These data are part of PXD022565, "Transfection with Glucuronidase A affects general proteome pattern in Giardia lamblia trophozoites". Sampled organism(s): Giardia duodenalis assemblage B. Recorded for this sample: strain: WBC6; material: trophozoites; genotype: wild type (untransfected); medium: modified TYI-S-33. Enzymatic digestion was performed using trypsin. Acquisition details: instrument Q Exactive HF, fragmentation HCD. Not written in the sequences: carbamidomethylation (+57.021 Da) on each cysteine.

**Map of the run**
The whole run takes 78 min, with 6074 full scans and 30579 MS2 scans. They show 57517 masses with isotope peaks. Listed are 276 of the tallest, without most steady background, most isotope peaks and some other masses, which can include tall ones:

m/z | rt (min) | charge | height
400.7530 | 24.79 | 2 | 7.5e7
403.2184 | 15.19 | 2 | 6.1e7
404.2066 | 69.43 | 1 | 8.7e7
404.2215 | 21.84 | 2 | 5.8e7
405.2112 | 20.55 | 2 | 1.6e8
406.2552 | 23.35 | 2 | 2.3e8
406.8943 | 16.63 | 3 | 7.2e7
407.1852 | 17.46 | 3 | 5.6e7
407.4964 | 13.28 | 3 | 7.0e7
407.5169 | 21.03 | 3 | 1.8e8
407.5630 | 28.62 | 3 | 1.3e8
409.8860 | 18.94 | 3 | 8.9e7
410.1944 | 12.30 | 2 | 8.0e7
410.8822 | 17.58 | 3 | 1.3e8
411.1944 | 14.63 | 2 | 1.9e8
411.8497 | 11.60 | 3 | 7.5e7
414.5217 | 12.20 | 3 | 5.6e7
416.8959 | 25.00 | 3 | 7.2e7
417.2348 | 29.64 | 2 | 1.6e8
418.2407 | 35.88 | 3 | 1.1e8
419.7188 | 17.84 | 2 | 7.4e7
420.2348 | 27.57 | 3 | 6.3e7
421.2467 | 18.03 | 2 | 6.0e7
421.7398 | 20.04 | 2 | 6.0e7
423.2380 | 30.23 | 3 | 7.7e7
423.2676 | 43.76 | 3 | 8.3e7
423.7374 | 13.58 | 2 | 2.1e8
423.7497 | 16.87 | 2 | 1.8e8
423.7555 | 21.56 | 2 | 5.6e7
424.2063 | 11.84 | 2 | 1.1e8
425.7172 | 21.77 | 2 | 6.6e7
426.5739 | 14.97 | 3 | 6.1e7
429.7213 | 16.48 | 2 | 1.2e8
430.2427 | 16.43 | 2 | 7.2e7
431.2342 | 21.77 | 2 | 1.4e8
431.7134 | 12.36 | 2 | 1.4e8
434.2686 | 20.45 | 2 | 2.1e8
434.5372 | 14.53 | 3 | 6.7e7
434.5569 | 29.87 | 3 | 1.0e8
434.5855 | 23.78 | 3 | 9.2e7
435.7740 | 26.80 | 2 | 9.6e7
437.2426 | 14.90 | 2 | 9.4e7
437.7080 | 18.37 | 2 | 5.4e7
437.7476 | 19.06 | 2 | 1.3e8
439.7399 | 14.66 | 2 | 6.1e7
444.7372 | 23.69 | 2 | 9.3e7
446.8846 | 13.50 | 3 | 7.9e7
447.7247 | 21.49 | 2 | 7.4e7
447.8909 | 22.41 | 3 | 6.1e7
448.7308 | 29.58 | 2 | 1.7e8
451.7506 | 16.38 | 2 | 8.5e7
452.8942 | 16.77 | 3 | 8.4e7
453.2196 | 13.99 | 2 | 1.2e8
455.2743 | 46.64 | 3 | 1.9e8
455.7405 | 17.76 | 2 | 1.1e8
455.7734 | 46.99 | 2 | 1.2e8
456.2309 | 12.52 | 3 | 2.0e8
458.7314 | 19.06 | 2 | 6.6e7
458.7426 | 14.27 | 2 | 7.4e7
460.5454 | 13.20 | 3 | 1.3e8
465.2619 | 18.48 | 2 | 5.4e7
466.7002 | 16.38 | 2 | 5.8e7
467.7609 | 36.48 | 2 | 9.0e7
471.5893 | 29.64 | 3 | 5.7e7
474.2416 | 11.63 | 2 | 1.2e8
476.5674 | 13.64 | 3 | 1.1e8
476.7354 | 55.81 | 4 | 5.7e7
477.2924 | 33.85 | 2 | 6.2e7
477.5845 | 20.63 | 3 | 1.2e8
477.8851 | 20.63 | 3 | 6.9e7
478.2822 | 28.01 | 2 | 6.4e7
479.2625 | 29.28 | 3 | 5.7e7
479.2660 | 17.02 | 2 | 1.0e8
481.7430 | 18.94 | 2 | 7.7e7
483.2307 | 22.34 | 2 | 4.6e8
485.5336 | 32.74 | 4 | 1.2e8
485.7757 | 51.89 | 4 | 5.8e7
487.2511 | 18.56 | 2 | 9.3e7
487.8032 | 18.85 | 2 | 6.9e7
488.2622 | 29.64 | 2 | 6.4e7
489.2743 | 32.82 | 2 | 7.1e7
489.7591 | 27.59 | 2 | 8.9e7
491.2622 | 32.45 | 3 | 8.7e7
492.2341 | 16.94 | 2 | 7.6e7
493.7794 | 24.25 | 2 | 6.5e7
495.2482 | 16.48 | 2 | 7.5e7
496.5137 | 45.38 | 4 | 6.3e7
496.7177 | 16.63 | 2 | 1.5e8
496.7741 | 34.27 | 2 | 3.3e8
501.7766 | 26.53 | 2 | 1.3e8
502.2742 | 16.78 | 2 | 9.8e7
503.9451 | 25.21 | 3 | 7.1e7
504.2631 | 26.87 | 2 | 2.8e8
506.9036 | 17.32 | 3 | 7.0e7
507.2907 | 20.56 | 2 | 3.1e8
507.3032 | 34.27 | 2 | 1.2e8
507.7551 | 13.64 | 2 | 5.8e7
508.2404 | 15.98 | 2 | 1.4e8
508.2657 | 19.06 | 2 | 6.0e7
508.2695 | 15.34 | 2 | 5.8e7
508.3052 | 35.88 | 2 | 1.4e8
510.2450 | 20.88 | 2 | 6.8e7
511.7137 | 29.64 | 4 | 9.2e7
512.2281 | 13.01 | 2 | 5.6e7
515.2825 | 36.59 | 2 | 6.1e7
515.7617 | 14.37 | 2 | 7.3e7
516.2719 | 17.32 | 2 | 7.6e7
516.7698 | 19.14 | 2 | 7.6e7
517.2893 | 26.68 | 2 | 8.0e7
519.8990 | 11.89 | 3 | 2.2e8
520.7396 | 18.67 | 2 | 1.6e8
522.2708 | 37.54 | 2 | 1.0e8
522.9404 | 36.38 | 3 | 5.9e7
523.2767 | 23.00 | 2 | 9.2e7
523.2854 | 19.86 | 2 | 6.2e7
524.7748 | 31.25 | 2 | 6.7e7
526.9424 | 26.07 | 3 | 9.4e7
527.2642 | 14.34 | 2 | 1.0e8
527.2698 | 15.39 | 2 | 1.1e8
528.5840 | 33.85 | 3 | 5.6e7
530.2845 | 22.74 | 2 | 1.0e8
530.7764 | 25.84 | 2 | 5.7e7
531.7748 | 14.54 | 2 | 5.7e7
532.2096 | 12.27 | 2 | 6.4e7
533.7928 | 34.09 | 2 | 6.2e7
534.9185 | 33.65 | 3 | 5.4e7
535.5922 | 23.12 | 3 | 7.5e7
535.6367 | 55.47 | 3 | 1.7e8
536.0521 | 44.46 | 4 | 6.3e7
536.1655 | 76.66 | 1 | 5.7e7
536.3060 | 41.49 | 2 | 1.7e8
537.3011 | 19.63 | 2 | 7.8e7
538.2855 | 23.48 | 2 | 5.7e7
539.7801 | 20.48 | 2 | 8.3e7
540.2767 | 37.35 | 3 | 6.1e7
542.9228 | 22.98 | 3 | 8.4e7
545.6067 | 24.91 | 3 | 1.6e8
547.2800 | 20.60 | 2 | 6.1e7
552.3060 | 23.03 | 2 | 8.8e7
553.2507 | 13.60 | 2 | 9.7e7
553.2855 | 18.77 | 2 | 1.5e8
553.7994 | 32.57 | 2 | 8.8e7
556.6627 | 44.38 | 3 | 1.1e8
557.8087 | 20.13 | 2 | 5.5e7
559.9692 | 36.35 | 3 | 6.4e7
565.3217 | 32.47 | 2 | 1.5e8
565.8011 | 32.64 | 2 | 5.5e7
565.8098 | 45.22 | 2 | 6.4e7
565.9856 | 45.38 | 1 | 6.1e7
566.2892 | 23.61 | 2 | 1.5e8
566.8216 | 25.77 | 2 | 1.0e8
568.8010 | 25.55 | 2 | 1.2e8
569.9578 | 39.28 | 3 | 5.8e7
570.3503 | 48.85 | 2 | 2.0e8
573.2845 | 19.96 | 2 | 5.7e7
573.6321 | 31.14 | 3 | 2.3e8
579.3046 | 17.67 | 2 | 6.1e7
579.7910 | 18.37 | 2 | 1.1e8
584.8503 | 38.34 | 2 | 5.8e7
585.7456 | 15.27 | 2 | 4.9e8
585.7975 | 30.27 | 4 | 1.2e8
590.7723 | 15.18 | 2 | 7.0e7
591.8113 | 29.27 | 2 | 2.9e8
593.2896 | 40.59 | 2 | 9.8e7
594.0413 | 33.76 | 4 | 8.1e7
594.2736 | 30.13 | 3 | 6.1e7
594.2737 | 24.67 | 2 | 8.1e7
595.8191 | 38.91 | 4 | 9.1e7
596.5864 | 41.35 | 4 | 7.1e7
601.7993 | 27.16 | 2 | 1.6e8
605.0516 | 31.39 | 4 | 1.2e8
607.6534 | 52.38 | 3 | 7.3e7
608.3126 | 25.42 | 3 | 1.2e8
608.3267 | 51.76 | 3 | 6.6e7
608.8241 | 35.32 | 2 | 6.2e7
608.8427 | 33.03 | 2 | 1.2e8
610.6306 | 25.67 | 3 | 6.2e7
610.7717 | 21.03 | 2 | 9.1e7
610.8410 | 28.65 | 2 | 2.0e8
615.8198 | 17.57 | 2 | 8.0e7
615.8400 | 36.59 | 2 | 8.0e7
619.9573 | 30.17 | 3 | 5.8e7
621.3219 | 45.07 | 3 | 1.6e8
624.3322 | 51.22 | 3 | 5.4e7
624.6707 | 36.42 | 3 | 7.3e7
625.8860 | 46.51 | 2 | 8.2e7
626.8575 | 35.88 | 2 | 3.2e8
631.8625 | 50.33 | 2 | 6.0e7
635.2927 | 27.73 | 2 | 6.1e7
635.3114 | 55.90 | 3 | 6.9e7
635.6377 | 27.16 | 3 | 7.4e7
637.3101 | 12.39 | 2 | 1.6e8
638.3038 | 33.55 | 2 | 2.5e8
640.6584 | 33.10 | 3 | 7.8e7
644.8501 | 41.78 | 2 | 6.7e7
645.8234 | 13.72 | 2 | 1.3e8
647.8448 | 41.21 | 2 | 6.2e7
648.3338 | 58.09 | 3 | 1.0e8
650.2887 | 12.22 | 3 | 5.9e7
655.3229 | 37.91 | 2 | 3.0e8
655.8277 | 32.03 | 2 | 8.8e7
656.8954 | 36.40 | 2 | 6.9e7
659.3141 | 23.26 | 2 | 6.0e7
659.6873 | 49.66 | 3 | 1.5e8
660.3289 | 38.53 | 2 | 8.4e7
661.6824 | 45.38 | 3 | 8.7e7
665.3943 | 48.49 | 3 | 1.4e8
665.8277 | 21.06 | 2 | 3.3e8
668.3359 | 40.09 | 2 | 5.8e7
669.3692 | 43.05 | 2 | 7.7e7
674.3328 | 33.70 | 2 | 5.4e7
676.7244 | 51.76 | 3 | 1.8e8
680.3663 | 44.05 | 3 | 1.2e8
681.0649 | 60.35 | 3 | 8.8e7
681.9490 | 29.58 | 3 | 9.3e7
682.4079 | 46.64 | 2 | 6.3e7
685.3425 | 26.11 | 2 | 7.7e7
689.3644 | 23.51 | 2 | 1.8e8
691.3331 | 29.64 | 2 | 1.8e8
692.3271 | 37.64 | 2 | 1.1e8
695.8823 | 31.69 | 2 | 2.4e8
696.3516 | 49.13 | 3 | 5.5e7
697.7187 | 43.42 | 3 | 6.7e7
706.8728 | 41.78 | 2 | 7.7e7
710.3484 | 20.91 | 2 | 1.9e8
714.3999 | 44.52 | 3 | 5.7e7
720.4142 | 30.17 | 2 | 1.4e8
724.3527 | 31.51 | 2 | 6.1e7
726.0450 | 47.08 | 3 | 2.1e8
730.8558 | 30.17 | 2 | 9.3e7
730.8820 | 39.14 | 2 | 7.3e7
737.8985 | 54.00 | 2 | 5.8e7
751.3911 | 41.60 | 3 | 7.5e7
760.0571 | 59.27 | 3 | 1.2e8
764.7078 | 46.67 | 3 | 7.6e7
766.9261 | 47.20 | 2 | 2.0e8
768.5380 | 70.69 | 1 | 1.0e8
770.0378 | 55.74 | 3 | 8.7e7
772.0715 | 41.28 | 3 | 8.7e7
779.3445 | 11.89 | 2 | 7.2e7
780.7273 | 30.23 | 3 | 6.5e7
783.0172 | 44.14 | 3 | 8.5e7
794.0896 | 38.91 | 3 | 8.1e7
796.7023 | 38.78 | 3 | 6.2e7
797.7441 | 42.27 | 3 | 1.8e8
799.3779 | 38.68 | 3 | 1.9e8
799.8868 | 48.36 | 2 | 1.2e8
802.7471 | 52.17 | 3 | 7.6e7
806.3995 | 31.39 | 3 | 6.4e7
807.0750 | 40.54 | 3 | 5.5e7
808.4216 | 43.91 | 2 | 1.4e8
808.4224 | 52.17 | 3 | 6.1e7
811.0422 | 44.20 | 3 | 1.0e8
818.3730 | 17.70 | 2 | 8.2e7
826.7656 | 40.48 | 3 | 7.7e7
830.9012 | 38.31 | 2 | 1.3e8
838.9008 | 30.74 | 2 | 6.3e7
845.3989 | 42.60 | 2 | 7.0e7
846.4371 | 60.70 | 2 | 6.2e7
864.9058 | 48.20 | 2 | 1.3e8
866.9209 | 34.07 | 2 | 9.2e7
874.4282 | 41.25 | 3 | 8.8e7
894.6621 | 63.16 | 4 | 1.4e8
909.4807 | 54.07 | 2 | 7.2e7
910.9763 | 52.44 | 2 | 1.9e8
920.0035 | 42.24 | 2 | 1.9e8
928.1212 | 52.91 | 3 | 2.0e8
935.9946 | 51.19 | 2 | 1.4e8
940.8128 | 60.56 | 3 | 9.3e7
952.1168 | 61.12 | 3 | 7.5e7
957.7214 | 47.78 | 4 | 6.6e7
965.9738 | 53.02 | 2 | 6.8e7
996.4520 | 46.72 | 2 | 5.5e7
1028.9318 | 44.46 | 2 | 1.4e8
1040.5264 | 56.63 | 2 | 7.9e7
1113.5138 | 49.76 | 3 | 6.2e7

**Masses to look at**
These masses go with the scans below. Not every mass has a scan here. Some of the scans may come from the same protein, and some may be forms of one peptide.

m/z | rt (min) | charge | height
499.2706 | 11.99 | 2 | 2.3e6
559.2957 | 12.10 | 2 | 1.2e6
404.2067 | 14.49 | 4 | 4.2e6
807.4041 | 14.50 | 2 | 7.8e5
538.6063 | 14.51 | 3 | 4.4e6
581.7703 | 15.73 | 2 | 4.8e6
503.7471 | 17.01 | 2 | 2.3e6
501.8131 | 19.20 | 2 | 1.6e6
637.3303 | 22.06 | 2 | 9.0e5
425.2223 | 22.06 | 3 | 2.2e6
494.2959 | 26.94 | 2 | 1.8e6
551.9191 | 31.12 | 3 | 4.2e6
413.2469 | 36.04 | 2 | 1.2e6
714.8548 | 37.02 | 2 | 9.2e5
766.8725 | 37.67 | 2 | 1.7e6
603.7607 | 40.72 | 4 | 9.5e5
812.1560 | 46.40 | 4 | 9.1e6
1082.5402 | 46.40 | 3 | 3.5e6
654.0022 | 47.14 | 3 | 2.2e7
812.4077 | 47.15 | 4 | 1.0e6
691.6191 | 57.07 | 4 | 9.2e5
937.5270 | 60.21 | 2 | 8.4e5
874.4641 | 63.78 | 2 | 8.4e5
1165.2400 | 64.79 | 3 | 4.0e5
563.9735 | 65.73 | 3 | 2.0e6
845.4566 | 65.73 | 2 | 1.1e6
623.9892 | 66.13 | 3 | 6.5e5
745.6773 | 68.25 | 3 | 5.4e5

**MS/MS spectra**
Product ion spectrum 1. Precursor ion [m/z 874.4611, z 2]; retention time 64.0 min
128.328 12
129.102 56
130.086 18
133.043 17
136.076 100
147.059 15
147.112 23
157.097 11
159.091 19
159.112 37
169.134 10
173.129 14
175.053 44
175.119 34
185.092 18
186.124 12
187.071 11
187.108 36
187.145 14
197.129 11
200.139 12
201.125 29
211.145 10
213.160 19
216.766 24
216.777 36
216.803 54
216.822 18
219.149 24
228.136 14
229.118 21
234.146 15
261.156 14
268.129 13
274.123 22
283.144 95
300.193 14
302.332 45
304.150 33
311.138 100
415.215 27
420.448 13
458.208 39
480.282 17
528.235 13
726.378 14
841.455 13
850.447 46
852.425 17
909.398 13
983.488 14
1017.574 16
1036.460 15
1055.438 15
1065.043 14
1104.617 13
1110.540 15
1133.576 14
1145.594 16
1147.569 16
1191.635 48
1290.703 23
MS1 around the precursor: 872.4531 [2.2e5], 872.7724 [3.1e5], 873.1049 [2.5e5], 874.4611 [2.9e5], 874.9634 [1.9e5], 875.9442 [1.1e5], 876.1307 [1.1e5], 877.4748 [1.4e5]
Leading candidate: FYFVSSTDLLDILSK
Match confidence: secure
Peak assignments:
147.112	y1
234.146	y2
1017.574	y9
1104.617	y10
1191.635	y11
1290.703	y12
311.138	b2
458.208	b3
129.102	y1-H2O
130.086	y1-NH3
283.144	a2
136.076	Y immonium

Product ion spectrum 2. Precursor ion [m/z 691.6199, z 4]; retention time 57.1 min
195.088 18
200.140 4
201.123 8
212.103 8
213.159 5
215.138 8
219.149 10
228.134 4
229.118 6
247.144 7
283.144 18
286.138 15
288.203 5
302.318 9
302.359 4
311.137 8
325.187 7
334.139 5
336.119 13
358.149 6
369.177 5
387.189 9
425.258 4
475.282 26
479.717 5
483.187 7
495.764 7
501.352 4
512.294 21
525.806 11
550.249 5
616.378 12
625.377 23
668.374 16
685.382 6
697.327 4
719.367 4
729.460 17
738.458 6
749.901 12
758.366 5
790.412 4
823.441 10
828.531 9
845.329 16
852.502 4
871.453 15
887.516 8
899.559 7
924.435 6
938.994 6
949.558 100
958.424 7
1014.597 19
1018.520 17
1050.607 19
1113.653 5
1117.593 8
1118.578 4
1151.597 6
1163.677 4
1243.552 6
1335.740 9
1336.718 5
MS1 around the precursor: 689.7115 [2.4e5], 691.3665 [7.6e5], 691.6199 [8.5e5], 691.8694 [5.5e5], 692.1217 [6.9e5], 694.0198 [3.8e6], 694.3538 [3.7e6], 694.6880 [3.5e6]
Leading candidate: IDKTNIGEFVFYGDLTPNIISHLR selected as M+1
Match confidence: secure
Peak assignments:
288.203	y2
425.258	y3
512.294	y4
625.377	y5
738.458	y6
852.502	y7
949.558	y8
475.282	y8(2+)
1050.607	y9
525.806	y9(2+)
1163.677	y10
1335.740	y12
668.374	y12(2+)
749.901	y13(2+)
823.441	y14(2+)
229.118	b2
685.382	b6
871.453	b8
1018.520	b9
1117.593	b10
201.123	a2
200.140	int NI-CO
212.103	int PN
215.138	int LT
219.149	int FV-CO
228.134	int NI
247.144	int FV
283.144	int FY-CO
286.138	int GDL
311.137	int FY
325.187	int PNI
334.139	int GEF
336.119	int YGD
387.189	int GDLT
483.187	int FYGD

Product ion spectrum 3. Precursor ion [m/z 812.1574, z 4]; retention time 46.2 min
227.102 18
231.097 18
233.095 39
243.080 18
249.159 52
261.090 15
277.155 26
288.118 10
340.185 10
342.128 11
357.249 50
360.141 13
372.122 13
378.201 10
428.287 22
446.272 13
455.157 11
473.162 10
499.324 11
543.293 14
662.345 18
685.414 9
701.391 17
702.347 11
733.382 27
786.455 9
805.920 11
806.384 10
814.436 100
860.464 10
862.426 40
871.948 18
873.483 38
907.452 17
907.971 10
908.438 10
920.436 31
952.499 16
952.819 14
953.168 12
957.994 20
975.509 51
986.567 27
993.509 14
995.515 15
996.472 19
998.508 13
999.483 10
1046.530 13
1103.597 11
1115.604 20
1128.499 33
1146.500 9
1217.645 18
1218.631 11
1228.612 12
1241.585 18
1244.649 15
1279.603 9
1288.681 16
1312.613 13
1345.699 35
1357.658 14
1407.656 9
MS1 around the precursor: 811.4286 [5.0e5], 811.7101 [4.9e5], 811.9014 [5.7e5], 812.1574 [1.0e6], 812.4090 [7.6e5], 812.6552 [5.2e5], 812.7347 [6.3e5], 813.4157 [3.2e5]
Leading candidate: EMETEGLRAELATADPELANKLEASEATVR selected as M+1
Match confidence: secure
Peak assignments:
446.272	y4
662.345	y6
733.382	y7
862.426	y8
975.509	y9
1103.597	y10
1217.645	y11
1288.681	y12
701.391	y13(2+)
814.436	y15(2+)
543.293	y15(3+)
871.948	y16(2+)
957.994	y18(2+)
993.509	y19(2+)
952.499	y27(3+)
995.515	y28(3+)
261.090	b2
1146.500	b10
805.920	y15-NH3(2+)
243.080	b2-H2O
372.122	b3-H2O
1128.499	b10-H2O
1241.585	b11-H2O
1312.613	b12-H2O
233.095	a2
227.102	int PE
231.097	int ET
288.118	int TEG
340.185	int PEL
342.128	int DPE
360.141	int ETE

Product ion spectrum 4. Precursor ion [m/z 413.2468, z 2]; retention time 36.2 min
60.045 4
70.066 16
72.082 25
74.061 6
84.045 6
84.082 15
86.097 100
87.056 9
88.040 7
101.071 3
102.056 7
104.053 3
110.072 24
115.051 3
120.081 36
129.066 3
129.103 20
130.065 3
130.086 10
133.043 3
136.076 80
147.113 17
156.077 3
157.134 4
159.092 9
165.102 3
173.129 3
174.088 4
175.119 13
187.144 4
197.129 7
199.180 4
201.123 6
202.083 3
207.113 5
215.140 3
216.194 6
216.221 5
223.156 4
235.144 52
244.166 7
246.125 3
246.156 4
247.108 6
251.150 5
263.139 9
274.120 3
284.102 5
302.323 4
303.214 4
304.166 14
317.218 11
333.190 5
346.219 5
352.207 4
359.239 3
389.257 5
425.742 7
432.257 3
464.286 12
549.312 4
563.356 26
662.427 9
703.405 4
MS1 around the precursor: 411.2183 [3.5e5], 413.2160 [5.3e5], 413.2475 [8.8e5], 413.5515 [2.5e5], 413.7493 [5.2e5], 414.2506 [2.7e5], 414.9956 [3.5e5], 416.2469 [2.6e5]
Leading candidate: YVVFGLK
Match confidence: secure
Peak assignments:
147.113	y1
317.218	y3
464.286	y4
563.356	y5
662.427	y6
263.139	b2
129.103	y1-H2O
130.086	y1-NH3
235.144	a2
304.166	int VFG
72.082	V immonium
84.082	K-NH3 immonium
86.097	L/I immonium
120.081	F immonium
136.076	Y immonium

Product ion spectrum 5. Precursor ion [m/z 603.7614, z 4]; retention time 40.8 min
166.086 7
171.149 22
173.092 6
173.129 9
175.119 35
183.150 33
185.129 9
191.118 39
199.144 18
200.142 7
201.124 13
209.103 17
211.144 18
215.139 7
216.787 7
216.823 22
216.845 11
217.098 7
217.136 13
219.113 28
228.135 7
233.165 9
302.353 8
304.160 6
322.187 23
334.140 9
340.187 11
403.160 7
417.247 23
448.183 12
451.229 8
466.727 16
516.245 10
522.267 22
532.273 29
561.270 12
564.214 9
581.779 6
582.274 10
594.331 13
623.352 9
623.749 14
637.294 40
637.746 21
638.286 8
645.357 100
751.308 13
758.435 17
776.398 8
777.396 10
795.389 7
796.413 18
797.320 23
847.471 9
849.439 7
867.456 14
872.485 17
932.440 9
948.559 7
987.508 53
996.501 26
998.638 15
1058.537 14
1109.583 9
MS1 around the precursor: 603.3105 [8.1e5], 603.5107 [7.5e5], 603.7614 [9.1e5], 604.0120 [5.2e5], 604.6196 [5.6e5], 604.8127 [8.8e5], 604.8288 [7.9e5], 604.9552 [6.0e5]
Leading candidate: FDDTVHHDCFINICDAEFR selected as M+1
Match confidence: secure
Peak assignments:
175.119	y1
322.187	y2
451.229	y3
522.267	y4
637.294	y5
797.320	y6
564.214	b9(2+)
637.746	b10(2+)
751.308	b12(2+)

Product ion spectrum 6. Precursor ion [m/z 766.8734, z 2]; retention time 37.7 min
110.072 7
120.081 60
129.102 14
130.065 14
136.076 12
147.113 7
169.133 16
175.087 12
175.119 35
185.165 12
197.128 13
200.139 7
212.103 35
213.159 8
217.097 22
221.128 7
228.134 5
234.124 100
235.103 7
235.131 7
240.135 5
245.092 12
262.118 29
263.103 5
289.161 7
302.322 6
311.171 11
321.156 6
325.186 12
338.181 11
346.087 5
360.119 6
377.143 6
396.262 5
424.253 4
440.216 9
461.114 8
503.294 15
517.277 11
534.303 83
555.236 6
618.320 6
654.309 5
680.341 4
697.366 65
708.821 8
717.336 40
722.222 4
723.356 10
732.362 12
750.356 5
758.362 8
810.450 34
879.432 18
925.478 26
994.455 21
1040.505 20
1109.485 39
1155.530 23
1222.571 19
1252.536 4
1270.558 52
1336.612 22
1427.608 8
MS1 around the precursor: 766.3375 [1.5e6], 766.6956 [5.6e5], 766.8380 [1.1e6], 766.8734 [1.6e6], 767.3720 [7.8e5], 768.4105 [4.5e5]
Leading candidate: VPNLDDFNDTINR
Match confidence: secure
Peak assignments:
175.119	y1
289.161	y2
503.294	y4
618.320	y5
732.362	y6
879.432	y7
440.216	y7(2+)
994.455	y8
1109.485	y9
1222.571	y10
1336.612	y11
717.336	y12(2+)
197.128	b2
311.171	b3
424.253	b4
654.309	b6
708.821	y12-NH3(2+)
169.133	a2
396.262	a4
758.362	precursor-NH3(2+)
325.186	int PNL
555.236	int PNLDD
120.081	F immonium
Apparently also in the isolation window: NFDDDDIYPVYR (2+, m/z 766.34): b2 262.118, y2 338.181, b3 377.143, y4 534.303, y5 697.366, b6 722.222, y6 810.450, y7 925.478, y8 1040.505, y9 1155.530, y10 1270.558

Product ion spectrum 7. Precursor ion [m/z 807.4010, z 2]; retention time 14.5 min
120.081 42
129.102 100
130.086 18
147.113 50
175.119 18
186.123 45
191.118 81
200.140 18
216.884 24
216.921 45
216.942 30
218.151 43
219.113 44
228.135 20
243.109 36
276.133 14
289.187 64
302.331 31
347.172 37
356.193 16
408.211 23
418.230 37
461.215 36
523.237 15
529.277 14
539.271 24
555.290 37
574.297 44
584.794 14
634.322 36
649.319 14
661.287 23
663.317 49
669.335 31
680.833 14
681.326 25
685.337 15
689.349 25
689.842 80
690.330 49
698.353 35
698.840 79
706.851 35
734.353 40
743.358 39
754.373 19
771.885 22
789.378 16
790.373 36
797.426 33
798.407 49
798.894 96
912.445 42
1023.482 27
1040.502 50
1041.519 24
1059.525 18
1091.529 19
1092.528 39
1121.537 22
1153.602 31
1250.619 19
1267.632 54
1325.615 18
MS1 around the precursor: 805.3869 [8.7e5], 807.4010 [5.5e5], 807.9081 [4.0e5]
Leading candidate: AFQNLQDKNHEAAK
Match confidence: probable
Peak assignments:
147.113	y1
218.151	y2
289.187	y3
418.230	y4
555.290	y5
669.335	y6
797.426	y7
912.445	y8
1040.502	y9
1153.602	y10
1267.632	y11
634.322	y11(2+)
698.353	y12(2+)
771.885	y13(2+)
219.113	b2
347.172	b3
461.215	b4
574.297	b5
1059.525	b9
1325.615	b11
663.317	b11(2+)
698.840	b12(2+)
734.353	b13(2+)
129.102	y1-H2O
130.086	y1-NH3
200.140	y2-H2O
1023.482	y9-NH3
1250.619	y11-NH3
689.349	y12-H2O(2+)
685.337	b6-NH3
1041.519	b9-H2O
690.330	b12-NH3(2+)
191.118	a2
798.407	precursor-H2O(2+)
798.894	precursor-NH3(2+)
228.135	int NL
243.109	int QN
276.133	int FQ
356.193	int QNL
120.081	F immonium

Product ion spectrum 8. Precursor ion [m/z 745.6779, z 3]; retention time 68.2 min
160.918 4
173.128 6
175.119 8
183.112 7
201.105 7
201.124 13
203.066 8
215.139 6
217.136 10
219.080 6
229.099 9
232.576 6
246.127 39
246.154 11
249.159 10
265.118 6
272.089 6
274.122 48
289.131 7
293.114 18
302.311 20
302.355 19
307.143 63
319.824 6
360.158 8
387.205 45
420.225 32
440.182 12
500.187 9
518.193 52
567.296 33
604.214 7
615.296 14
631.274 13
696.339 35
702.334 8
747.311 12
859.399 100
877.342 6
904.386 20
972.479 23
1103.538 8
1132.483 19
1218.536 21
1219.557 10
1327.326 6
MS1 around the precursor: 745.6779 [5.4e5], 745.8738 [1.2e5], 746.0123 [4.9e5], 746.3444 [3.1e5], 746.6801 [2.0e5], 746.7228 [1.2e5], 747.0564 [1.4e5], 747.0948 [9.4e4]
Leading candidate: CLLPMSSDIDMIYEFLCK
Match confidence: secure
Peak assignments:
307.143	y2
420.225	y3
567.296	y4
696.339	y5
859.399	y6
972.479	y7
1103.538	y8
1218.536	y9
274.122	b2
387.205	b3
615.296	b5
702.334	b6
904.386	b8
1132.483	b10
289.131	y2-H2O
246.127	a2
201.105	int PM-CO
203.066	int SD
219.080	int MS
229.099	int PM
265.118	int YE-CO
293.114	int YE
360.158	int IDM
440.182	int YEF
518.193	int PMSSD
631.274	int PMSSDI

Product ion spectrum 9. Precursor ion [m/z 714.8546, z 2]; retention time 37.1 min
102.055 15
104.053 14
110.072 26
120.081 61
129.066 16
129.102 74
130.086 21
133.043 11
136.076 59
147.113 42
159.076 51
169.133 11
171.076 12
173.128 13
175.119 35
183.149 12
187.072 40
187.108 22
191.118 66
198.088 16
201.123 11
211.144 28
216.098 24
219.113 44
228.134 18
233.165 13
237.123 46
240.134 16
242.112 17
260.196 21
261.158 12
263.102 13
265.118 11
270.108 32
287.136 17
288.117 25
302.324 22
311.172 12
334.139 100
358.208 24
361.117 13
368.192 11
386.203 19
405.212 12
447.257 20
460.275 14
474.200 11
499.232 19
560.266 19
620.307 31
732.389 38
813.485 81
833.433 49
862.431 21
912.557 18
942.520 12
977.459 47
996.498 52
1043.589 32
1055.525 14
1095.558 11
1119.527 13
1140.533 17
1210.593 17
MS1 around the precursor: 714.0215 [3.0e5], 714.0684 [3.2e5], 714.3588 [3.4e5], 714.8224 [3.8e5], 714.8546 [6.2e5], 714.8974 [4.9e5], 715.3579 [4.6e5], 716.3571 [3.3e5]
Leading candidate: AFDVYTGLDSNVK
Match confidence: secure
Peak assignments:
147.113	y1
447.257	y4
732.389	y7
833.433	y8
996.498	y9
1095.558	y10
1210.593	y11
219.113	b2
334.139	b3
129.102	y1-H2O
130.086	y1-NH3
191.118	a2
120.081	F immonium
136.076	Y immonium
Apparently also in the isolation window: TGAGVMVPVVQVGSK (2+, m/z 714.90): b2 159.076, b4 287.136, b5 386.203, y8 813.485, y10 1043.589

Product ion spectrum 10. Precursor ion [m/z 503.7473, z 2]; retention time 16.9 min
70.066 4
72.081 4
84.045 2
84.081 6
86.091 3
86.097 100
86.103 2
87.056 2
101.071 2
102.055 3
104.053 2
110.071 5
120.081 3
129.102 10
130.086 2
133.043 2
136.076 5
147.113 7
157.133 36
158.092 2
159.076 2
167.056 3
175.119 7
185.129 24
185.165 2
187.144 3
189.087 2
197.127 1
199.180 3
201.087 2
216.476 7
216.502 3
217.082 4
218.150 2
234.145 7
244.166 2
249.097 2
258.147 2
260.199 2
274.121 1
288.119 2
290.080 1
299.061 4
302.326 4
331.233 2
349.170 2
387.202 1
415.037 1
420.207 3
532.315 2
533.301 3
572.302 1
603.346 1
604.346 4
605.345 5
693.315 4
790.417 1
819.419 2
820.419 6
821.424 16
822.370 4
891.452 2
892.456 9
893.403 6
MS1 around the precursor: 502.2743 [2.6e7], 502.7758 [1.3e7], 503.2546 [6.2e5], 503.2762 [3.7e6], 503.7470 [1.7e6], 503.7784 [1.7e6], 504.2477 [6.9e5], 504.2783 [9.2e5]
Leading candidate: IAECIADSK
Match confidence: secure
Peak assignments:
147.113	y1
234.145	y2
349.170	y3
420.207	y4
533.301	y5
693.315	y6
822.370	y7
893.403	y8
185.129	b2
129.102	y1-H2O
130.086	y1-NH3
258.147	y5-H2O(2+)
157.133	a2
201.087	int AE
274.121	int CI
290.080	int EC
84.045	E-H2O immonium
84.081	K-NH3 immonium
86.097	L/I immonium
102.055	E immonium
133.043	C(cam) immonium

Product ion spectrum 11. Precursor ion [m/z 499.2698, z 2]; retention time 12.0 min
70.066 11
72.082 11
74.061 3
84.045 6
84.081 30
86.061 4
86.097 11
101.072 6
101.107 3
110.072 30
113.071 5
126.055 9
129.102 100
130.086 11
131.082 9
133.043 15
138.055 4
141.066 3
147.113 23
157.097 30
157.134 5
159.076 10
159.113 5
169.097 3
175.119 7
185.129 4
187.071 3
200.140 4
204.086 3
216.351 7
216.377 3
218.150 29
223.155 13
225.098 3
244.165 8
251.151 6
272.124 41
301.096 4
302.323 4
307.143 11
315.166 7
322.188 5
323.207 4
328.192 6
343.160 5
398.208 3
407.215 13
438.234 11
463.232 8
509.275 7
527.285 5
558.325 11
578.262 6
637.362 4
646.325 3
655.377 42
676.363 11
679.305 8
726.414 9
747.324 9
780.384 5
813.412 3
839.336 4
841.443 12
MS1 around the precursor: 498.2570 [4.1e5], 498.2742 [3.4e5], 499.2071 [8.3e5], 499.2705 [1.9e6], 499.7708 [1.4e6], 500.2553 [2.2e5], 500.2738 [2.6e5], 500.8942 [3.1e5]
Leading candidate: GVDAPPKDAK
Match confidence: secure
Peak assignments:
147.113	y1
218.150	y2
558.325	y5
655.377	y6
328.192	y6(2+)
726.414	y7
841.443	y8
157.097	b2
272.124	b3
343.160	b4
780.384	b8
130.086	y1-NH3
200.140	y2-H2O
315.166	y3-H2O
637.362	y6-H2O
129.102	a2
169.097	int AP
187.071	int DA
323.207	int PPK
438.234	int PPKD
509.275	int PPKDA
70.066	P immonium
72.082	V immonium
84.081	K-NH3 immonium
101.107	K immonium
Apparently also in the isolation window: GTCTDGVCK (2+, m/z 499.21): b2 159.076, y2 307.143, y4 463.232, y5 578.262, y6 679.305, y7 839.336

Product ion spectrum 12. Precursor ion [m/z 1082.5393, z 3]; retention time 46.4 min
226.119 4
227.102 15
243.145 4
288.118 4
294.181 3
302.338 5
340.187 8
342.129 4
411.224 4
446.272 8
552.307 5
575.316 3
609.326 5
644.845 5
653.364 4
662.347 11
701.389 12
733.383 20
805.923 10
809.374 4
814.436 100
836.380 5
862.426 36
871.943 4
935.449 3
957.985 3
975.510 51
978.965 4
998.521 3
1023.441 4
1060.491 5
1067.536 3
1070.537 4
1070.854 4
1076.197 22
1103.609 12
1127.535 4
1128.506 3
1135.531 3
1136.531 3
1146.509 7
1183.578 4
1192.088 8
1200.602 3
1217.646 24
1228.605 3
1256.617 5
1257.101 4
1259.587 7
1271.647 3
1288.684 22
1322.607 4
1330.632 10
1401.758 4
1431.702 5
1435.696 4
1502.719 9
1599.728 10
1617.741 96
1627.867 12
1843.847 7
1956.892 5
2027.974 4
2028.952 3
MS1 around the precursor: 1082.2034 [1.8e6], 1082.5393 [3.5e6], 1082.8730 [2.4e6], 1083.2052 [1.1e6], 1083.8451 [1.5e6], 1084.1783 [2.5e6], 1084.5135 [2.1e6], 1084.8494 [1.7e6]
Leading candidate: EMETEGLRAELATADPELANKLEASEATVR selected as M+1
Match confidence: secure
Peak assignments:
446.272	y4
575.316	y5
662.347	y6
733.383	y7
862.426	y8
975.510	y9
1103.609	y10
552.307	y10(2+)
1217.646	y11
609.326	y11(2+)
1288.684	y12
644.845	y12(2+)
1401.758	y13
701.389	y13(2+)
1627.867	y15
814.436	y15(2+)
871.943	y16(2+)
957.985	y18(2+)
1146.509	b10
1259.587	b11
1330.632	b12
1502.719	b14
1617.741	b15
809.374	b15(2+)
1843.847	b17
978.965	b18(2+)
2027.974	b19
1192.088	b22(2+)
1256.617	b23(2+)
1435.696	b27(2+)
1271.647	y12-NH3
805.923	y15-NH3(2+)
1128.506	b10-H2O
1599.728	b15-H2O
1183.578	b22-NH3(2+)
1076.197	precursor-H2O(3+)
227.102	int PE
243.145	int NK
288.118	int TEG
340.187	int PEL
342.129	int DPE
411.224	int PELA
653.364	int PELANK

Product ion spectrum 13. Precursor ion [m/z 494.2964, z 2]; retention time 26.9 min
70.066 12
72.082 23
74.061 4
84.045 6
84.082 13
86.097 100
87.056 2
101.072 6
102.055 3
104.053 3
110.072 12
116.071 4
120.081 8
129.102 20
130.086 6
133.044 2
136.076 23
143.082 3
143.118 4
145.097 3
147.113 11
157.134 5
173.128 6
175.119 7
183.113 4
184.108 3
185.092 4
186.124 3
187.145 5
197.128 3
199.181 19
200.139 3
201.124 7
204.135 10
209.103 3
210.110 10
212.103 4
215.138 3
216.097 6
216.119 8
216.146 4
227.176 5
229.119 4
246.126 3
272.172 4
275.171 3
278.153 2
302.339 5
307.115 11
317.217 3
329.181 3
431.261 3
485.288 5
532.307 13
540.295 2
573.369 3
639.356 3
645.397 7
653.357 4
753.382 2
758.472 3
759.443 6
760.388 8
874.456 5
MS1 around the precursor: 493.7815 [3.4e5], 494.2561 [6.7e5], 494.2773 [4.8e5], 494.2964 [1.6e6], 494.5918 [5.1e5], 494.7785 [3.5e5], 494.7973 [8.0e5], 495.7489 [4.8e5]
Leading candidate: QTLITNIGK
Match confidence: secure
Peak assignments:
147.113	y1
204.135	y2
317.217	y3
431.261	y4
532.307	y5
645.397	y6
758.472	y7
129.102	y1-H2O
130.086	y1-NH3
186.124	y2-H2O
212.103	b2-H2O
540.295	b5-NH3
653.357	b6-H2O
101.072	a1
485.288	precursor-H2O(2+)
329.181	int ITN
74.061	T immonium
84.045	Q-NH3 immonium
84.082	K-NH3 immonium
86.097	L/I immonium
87.056	N immonium

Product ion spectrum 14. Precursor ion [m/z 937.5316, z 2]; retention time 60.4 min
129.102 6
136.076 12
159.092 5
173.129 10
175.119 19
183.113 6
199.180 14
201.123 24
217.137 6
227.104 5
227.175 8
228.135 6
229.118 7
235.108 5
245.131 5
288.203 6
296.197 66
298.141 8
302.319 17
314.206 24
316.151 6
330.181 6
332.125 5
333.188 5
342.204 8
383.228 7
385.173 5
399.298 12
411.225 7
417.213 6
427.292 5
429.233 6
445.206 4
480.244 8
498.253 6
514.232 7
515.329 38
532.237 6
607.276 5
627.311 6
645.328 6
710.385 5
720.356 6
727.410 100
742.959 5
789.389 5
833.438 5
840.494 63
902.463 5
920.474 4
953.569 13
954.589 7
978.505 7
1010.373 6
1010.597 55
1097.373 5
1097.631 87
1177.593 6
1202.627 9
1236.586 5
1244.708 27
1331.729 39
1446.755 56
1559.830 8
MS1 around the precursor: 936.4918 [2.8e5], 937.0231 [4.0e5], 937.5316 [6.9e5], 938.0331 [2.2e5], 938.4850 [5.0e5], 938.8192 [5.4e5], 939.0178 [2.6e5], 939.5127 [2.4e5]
Leading candidate: LSLIDSFSGILPDQVIR selected as M+1
Match confidence: secure
Peak assignments:
175.119	y1
288.203	y2
515.329	y4
727.410	y6
840.494	y7
953.569	y8
1010.597	y9
1097.631	y10
1244.708	y11
1331.729	y12
1446.755	y13
1559.830	y14
201.123	b2
314.206	b3
427.292	b4
920.474	b9
710.385	y6-NH3
183.113	b2-H2O
296.197	b3-H2O
902.463	b9-H2O
173.129	a2
399.298	a4
199.180	int LI-CO
227.175	int LI
228.135	int QV
229.118	int ID
235.108	int SF
298.141	int IDS-H2O
316.151	int IDS
342.204	int LID
429.233	int SLID

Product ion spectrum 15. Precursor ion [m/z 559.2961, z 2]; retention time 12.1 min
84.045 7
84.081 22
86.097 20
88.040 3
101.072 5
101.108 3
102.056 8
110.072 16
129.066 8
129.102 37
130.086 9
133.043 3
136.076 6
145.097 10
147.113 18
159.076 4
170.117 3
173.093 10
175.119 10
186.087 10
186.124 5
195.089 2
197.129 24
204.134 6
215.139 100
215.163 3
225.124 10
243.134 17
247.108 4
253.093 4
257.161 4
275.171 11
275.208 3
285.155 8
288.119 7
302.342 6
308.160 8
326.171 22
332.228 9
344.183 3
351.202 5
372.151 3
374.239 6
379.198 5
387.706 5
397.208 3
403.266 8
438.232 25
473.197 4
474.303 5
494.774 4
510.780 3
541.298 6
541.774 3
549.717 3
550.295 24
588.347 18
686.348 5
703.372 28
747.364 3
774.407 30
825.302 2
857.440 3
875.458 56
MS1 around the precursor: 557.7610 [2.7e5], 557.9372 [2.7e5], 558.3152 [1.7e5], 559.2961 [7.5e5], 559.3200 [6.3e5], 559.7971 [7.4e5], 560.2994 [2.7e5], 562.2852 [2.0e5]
Leading candidate: EITADNAAGKK
Match confidence: secure
Peak assignments:
147.113	y1
275.208	y2
332.228	y3
403.266	y4
474.303	y5
588.347	y6
703.372	y7
774.407	y8
387.706	y8(2+)
875.458	y9
438.232	y9(2+)
494.774	y10(2+)
243.134	b2
344.183	b3
129.102	y1-H2O
130.086	y1-NH3
686.348	y7-NH3
379.198	y8-NH3(2+)
857.440	y9-H2O
225.124	b2-H2O
326.171	b3-H2O
397.208	b4-H2O
102.056	a1
215.139	a2
550.295	precursor-H2O(2+)
101.072	int AG-CO
129.066	int AG
145.097	int TA-CO
173.093	int TA
186.087	int NA
186.124	int GK
257.161	int AGK
288.119	int TAD
372.151	int ADNA
84.045	E-H2O immonium
84.081	K-NH3 immonium
86.097	L/I immonium
88.040	D immonium
101.108	K immonium

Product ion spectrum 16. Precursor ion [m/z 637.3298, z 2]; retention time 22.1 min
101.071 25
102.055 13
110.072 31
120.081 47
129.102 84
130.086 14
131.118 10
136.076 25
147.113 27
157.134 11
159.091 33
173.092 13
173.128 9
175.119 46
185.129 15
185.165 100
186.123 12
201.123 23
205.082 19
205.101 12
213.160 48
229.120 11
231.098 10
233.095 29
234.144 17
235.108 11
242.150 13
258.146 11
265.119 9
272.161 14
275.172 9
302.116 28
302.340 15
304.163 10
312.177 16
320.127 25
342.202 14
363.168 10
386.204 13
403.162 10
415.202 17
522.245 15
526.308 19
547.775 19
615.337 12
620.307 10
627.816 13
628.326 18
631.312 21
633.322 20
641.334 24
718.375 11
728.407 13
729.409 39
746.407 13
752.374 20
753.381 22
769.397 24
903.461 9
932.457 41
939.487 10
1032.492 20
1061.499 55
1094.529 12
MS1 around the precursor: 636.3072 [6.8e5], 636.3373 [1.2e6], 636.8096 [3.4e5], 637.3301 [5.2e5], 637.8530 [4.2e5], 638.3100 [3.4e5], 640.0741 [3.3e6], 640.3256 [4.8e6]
Leading candidate: LVEYQDTIHR
Match confidence: secure
Peak assignments:
175.119	y1
312.177	y2
526.308	y4
641.334	y5
769.397	y6
932.457	y7
1061.499	y8
213.160	b2
342.202	b3
633.322	b5
752.374	y6-NH3
522.245	y8-H2O(2+)
185.165	a2
628.326	precursor-H2O(2+)
101.071	Q immonium
102.055	E immonium
110.072	H immonium
136.076	Y immonium

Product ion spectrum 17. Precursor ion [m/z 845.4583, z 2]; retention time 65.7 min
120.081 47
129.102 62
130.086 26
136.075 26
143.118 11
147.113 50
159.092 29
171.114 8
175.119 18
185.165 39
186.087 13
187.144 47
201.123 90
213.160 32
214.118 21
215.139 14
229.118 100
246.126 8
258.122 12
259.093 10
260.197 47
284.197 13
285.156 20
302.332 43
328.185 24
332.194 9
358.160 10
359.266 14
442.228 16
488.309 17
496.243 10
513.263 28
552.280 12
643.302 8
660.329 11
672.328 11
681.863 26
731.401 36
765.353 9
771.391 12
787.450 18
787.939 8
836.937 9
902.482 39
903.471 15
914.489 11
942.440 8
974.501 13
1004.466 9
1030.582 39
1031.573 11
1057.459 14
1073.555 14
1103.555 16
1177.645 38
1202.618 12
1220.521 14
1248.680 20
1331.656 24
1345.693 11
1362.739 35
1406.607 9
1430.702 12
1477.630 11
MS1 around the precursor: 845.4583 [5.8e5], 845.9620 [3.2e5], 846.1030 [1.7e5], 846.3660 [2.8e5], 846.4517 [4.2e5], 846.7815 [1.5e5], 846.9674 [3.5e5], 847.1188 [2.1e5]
Leading candidate: DIVNAFKDAVEEVLK
Match confidence: secure
Peak assignments:
147.113	y1
260.197	y2
359.266	y3
488.309	y4
787.450	y7
902.482	y8
1030.582	y9
1177.645	y10
1248.680	y11
1362.739	y12
681.863	y12(2+)
731.401	y13(2+)
787.939	y14(2+)
229.118	b2
328.185	b3
442.228	b4
513.263	b5
660.329	b6
903.471	b8
974.501	b9
1073.555	b10
1202.618	b11
1331.656	b12
1430.702	b13
129.102	y1-H2O
130.086	y1-NH3
1345.693	y12-NH3
496.243	b5-NH3
643.302	b6-NH3
771.391	b7-NH3
201.123	a2
836.937	precursor-NH3(2+)
143.118	int AV-CO
171.114	int AV
185.165	int IV-CO
186.087	int NA
213.160	int IV
214.118	int VN
259.093	int EE
285.156	int VNA
358.160	int VEE
120.081	F immonium

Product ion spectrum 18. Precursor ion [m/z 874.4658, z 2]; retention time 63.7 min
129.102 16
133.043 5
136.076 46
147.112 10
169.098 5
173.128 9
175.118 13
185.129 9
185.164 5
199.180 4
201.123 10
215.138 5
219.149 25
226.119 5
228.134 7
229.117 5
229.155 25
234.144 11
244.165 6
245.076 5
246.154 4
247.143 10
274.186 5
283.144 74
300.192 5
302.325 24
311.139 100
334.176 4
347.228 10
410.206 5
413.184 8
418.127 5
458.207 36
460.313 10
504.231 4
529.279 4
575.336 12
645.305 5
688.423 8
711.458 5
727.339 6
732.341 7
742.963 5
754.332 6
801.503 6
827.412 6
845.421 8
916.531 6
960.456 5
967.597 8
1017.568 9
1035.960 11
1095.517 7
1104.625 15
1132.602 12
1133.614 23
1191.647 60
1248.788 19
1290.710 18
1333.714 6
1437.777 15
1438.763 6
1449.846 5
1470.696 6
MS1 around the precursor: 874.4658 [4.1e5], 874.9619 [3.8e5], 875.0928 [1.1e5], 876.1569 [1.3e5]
Same precursor as scan 1 and at about the same time. The peaks in common include scan 1's b2, b3, y1, y2, y9, y10, y11 and y12.
Leading candidate: FYFVSSTDLLDILSK
Match confidence: probable
Peak assignments:
147.112	y1
234.144	y2
347.228	y3
460.313	y4
575.336	y5
688.423	y6
801.503	y7
916.531	y8
1017.568	y9
1104.625	y10
1191.647	y11
1290.710	y12
1437.777	y13
311.139	b2
458.207	b3
129.102	y1-H2O
283.144	a2
173.128	int LS-CO
201.123	int LS
219.149	int FV-CO
229.117	int DL
247.143	int FV
334.176	int FVS
410.206	int YFV
136.076	Y immonium

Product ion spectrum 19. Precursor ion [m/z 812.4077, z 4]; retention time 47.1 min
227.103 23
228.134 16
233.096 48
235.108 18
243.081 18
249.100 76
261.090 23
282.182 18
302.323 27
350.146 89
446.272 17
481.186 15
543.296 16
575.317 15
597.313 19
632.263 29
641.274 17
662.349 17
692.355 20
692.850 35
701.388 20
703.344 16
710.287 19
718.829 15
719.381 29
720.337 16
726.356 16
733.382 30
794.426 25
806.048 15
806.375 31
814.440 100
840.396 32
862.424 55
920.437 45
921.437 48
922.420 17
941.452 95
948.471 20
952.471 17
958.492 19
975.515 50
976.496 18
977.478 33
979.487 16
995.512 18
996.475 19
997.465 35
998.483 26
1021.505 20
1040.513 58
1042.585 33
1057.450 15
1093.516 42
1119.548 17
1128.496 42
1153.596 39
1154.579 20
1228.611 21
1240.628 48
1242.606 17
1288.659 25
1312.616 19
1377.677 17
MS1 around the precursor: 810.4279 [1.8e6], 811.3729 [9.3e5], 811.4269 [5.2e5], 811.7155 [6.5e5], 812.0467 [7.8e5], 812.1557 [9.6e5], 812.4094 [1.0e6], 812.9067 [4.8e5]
Leading candidate: EMETEGLRAELATADPELANKLEASEATVR selected as M+2
Match confidence: probable
Peak assignments:
446.272	y4
575.317	y5
662.349	y6
733.382	y7
862.424	y8
975.515	y9
701.388	y13(2+)
814.440	y15(2+)
543.296	y15(3+)
995.512	y28(3+)
261.090	b2
922.420	b17(2+)
958.492	y9-NH3
243.081	b2-H2O
1128.496	b10-H2O
1312.616	b12-H2O
233.096	a2

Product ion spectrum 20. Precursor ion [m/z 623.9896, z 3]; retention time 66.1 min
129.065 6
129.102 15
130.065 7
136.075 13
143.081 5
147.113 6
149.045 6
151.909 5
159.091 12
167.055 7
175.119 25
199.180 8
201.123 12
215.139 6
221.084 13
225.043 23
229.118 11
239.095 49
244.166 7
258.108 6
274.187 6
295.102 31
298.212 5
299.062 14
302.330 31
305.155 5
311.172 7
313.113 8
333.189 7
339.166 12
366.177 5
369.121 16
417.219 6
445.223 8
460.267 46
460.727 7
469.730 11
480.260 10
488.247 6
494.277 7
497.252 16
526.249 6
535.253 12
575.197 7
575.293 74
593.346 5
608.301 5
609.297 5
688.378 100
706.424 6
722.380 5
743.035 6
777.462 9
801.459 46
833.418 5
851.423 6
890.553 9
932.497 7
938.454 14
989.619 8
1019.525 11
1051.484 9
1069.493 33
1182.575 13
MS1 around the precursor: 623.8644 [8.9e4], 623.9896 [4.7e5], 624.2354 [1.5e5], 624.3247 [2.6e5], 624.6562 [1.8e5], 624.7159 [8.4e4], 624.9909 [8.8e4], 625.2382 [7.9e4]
Leading candidate: DKLHDLESMILDWVR
Match confidence: secure
Peak assignments:
175.119	y1
274.187	y2
460.267	y3
575.293	y4
688.378	y5
801.459	y6
932.497	y7
1019.525	y8
494.277	b4
609.297	b5
305.155	b5(2+)
722.380	b6
851.423	b7
938.454	b8
469.730	b8(2+)
1069.493	b9
535.253	b9(2+)
1182.575	b10
833.418	b7-H2O
460.727	b8-H2O(2+)
1051.484	b9-H2O
526.249	b9-H2O(2+)
201.123	int DL-CO
229.118	int DL
366.177	int LHD
159.091	W immonium

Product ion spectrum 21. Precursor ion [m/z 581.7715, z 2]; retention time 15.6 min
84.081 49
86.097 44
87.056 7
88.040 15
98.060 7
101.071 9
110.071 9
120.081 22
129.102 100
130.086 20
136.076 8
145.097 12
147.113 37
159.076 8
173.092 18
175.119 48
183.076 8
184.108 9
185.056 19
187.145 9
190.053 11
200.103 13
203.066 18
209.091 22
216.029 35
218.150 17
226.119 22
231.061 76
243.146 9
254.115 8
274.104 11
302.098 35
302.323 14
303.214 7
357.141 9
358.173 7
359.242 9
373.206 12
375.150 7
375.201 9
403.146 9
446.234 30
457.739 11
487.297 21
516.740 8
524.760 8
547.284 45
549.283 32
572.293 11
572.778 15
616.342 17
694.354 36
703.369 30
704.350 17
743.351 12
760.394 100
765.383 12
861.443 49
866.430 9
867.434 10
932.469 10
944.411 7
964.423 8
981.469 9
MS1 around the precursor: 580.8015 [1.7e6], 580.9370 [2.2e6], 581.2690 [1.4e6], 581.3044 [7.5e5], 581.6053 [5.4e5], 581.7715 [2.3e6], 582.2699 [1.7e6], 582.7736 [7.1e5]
Leading candidate: DDATGSEQALR
Match confidence: secure
Peak assignments:
175.119	y1
359.242	y3
487.297	y4
616.342	y5
703.369	y6
760.394	y7
861.443	y8
932.469	y9
231.061	b2
302.098	b3
403.146	b4
457.739	y9-H2O(2+)
88.040	a1
203.066	a2
274.104	a3
375.150	a4
86.097	L/I immonium
101.071	Q immonium
Apparently also in the isolation window: NKDCNKDTAFTAAER (3+, m/z 580.94): b2 243.146, b3 358.173, y3 375.201, y4 446.234, y5 547.284, y6 694.354, y7 765.383, y8 866.430

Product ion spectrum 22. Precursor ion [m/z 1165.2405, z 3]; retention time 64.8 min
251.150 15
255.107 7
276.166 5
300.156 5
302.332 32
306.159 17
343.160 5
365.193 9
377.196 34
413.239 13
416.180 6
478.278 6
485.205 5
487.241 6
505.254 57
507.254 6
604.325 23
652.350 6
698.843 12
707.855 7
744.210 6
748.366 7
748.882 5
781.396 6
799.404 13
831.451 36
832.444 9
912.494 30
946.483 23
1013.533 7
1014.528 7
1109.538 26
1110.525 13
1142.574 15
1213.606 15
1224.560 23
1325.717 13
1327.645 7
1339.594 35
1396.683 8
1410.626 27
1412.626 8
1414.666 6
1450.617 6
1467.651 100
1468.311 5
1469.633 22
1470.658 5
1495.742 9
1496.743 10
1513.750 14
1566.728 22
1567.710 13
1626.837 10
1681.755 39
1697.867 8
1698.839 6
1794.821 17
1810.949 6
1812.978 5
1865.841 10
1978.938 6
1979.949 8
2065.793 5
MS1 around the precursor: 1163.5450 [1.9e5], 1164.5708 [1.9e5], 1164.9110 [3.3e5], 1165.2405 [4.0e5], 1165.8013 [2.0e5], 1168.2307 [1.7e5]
Leading candidate: LHNLSSFITEANSVLAIDVGADDYDNLVQAMR selected as M+2
Match confidence: secure
Peak assignments:
306.159	y2
377.196	y3
505.254	y4
604.325	y5
831.451	y7
946.483	y8
1109.538	y9
1224.560	y10
1339.594	y11
1410.626	y12
1467.651	y13
1566.728	y14
1681.755	y15
1794.821	y16
1865.841	y17
1978.938	y18
251.150	b2
365.193	b3
478.278	b4
652.350	b6
799.404	b7
912.494	b8
1013.533	b9
1142.574	b10
1213.606	b11
1327.645	b12
707.855	b13(2+)
1513.750	b14
1626.837	b15
1697.867	b16
1810.949	b17
487.241	y4-H2O
1450.617	y13-NH3
781.396	b7-H2O
1396.683	b13-H2O
698.843	b13-H2O(2+)
1495.742	b14-H2O
1496.743	b14-NH3
748.366	b14-H2O(2+)
748.882	b14-NH3(2+)
300.156	int AID
343.160	int DNL
413.239	int LAID
416.180	int TEAN
1014.528	b9+i
1979.949	y18+i

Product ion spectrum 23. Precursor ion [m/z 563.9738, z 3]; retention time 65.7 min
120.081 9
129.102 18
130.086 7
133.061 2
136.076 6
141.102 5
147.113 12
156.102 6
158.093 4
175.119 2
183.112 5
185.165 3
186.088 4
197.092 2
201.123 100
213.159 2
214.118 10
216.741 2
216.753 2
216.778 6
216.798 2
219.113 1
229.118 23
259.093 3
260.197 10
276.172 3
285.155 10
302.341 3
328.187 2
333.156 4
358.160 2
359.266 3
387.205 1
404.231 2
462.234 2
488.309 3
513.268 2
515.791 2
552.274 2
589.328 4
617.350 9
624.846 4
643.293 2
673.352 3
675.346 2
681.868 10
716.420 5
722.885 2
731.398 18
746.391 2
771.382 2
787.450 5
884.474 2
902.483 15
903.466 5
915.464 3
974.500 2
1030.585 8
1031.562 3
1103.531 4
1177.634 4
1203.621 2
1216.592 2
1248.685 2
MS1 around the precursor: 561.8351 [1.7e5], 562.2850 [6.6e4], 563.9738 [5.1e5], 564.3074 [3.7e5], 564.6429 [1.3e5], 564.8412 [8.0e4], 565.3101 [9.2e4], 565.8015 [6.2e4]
The same neutral mass as scan 17, in a different charge state and at about the same time. Recurring here: that scan's y3, y4, y7, y8, y9, y11, y12(2+) and y13(2+).
Leading candidate: DIVNAFKDAVEEVLK
Match confidence: secure
Peak assignments:
147.113	y1
260.197	y2
359.266	y3
488.309	y4
617.350	y5
716.420	y6
787.450	y7
902.483	y8
1030.585	y9
515.791	y9(2+)
589.328	y10(2+)
1248.685	y11
624.846	y11(2+)
681.868	y12(2+)
731.398	y13(2+)
229.118	b2
328.187	b3
513.268	b5
903.466	b8
974.500	b9
129.102	y1-H2O
130.086	y1-NH3
884.474	y8-H2O
673.352	y12-NH3(2+)
722.885	y13-NH3(2+)
201.123	a2
158.093	int NA-CO
185.165	int IV-CO
186.088	int NA
213.159	int IV
214.118	int VN
219.113	int AF
259.093	int EE
276.172	int FK
285.155	int VNA
333.156	int NAF
358.160	int VEE
462.234	int AFKD
120.081	F immonium

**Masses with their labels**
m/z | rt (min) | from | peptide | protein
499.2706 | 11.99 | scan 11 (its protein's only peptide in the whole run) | GVDAPPKDAK | Transporter/ MFS family protein/MDR-type permease (A0A132NPH3) (rests on one peptide)
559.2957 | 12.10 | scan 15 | EITADNAAGKK | Dynein heavy chain (A0A132NMZ3)
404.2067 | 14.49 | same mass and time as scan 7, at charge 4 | AFQNLQDKNHEAAK | Uncharacterized protein (A0A132NUD8)
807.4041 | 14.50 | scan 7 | AFQNLQDKNHEAAK | Uncharacterized protein (A0A132NUD8)
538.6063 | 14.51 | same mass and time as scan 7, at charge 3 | AFQNLQDKNHEAAK | Uncharacterized protein (A0A132NUD8)
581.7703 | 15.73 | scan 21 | DDATGSEQALR | Uncharacterized protein (A0A132NUD8)
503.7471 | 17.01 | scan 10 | IAECIADSK | Dynein heavy chain (A0A132NMZ3)
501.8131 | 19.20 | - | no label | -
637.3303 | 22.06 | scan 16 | LVEYQDTIHR | Dynein heavy chain (A0A132NMZ3)
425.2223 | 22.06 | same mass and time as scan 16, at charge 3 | LVEYQDTIHR | Dynein heavy chain (A0A132NMZ3)
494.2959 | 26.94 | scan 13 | QTLITNIGK | Dynein heavy chain (A0A132NMZ3)
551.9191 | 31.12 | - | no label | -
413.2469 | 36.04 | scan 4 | YVVFGLK | Dynein heavy chain (A0A132NMZ3)
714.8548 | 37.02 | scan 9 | AFDVYTGLDSNVK | Dynein heavy chain (A0A132NMZ3)
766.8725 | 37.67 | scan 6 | VPNLDDFNDTINR | Dynein heavy chain (A0A132NMZ3)
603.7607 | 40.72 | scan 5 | FDDTVHHDCFINICDAEFR selected as M+1 | Dynein heavy chain (A0A132NMZ3)
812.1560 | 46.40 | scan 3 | EMETEGLRAELATADPELANKLEASEATVR selected as M+1 | -
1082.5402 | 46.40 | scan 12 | EMETEGLRAELATADPELANKLEASEATVR selected as M+1 | -
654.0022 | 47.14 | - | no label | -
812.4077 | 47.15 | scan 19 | EMETEGLRAELATADPELANKLEASEATVR selected as M+2 | -
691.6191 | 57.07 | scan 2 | IDKTNIGEFVFYGDLTPNIISHLR selected as M+1 | Dynein heavy chain (A0A132NMZ3)
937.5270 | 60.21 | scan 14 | LSLIDSFSGILPDQVIR selected as M+1 | Dynein heavy chain (A0A132NMZ3)
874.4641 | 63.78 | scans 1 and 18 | FYFVSSTDLLDILSK | Dynein heavy chain (A0A132NMZ3)
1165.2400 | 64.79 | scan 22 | LHNLSSFITEANSVLAIDVGADDYDNLVQAMR selected as M+2 | Dynein heavy chain (A0A132NMZ3)
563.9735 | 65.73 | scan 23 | DIVNAFKDAVEEVLK | -
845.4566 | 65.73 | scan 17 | DIVNAFKDAVEEVLK | -
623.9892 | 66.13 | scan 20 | DKLHDLESMILDWVR | Dynein heavy chain (A0A132NMZ3)
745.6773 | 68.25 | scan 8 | CLLPMSSDIDMIYEFLCK | Dynein heavy chain (A0A132NMZ3)

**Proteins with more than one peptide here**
- Scans 1, 2, 4, 5, 6, 8, 9, 10, 13, 14, 15, 16, 18, 20 and 22: 14 peptides of Dynein heavy chain (QR46_4631, A0A132NMZ3). These scans cover residues 94-117, 167-184, 236-250, 664-680, 778-787, 995-1010, 1352-1364, 1394-1402, 1419-1450, 1660-1672, 1777-1787, 1935-1949 and 2144-2162 of its 2407 residues.
- Scans 7 and 21: 2 peptides of Uncharacterized protein (QR46_2364, A0A132NUD8). These scans cover residues 191-204 and 261-271 of its 292 residues.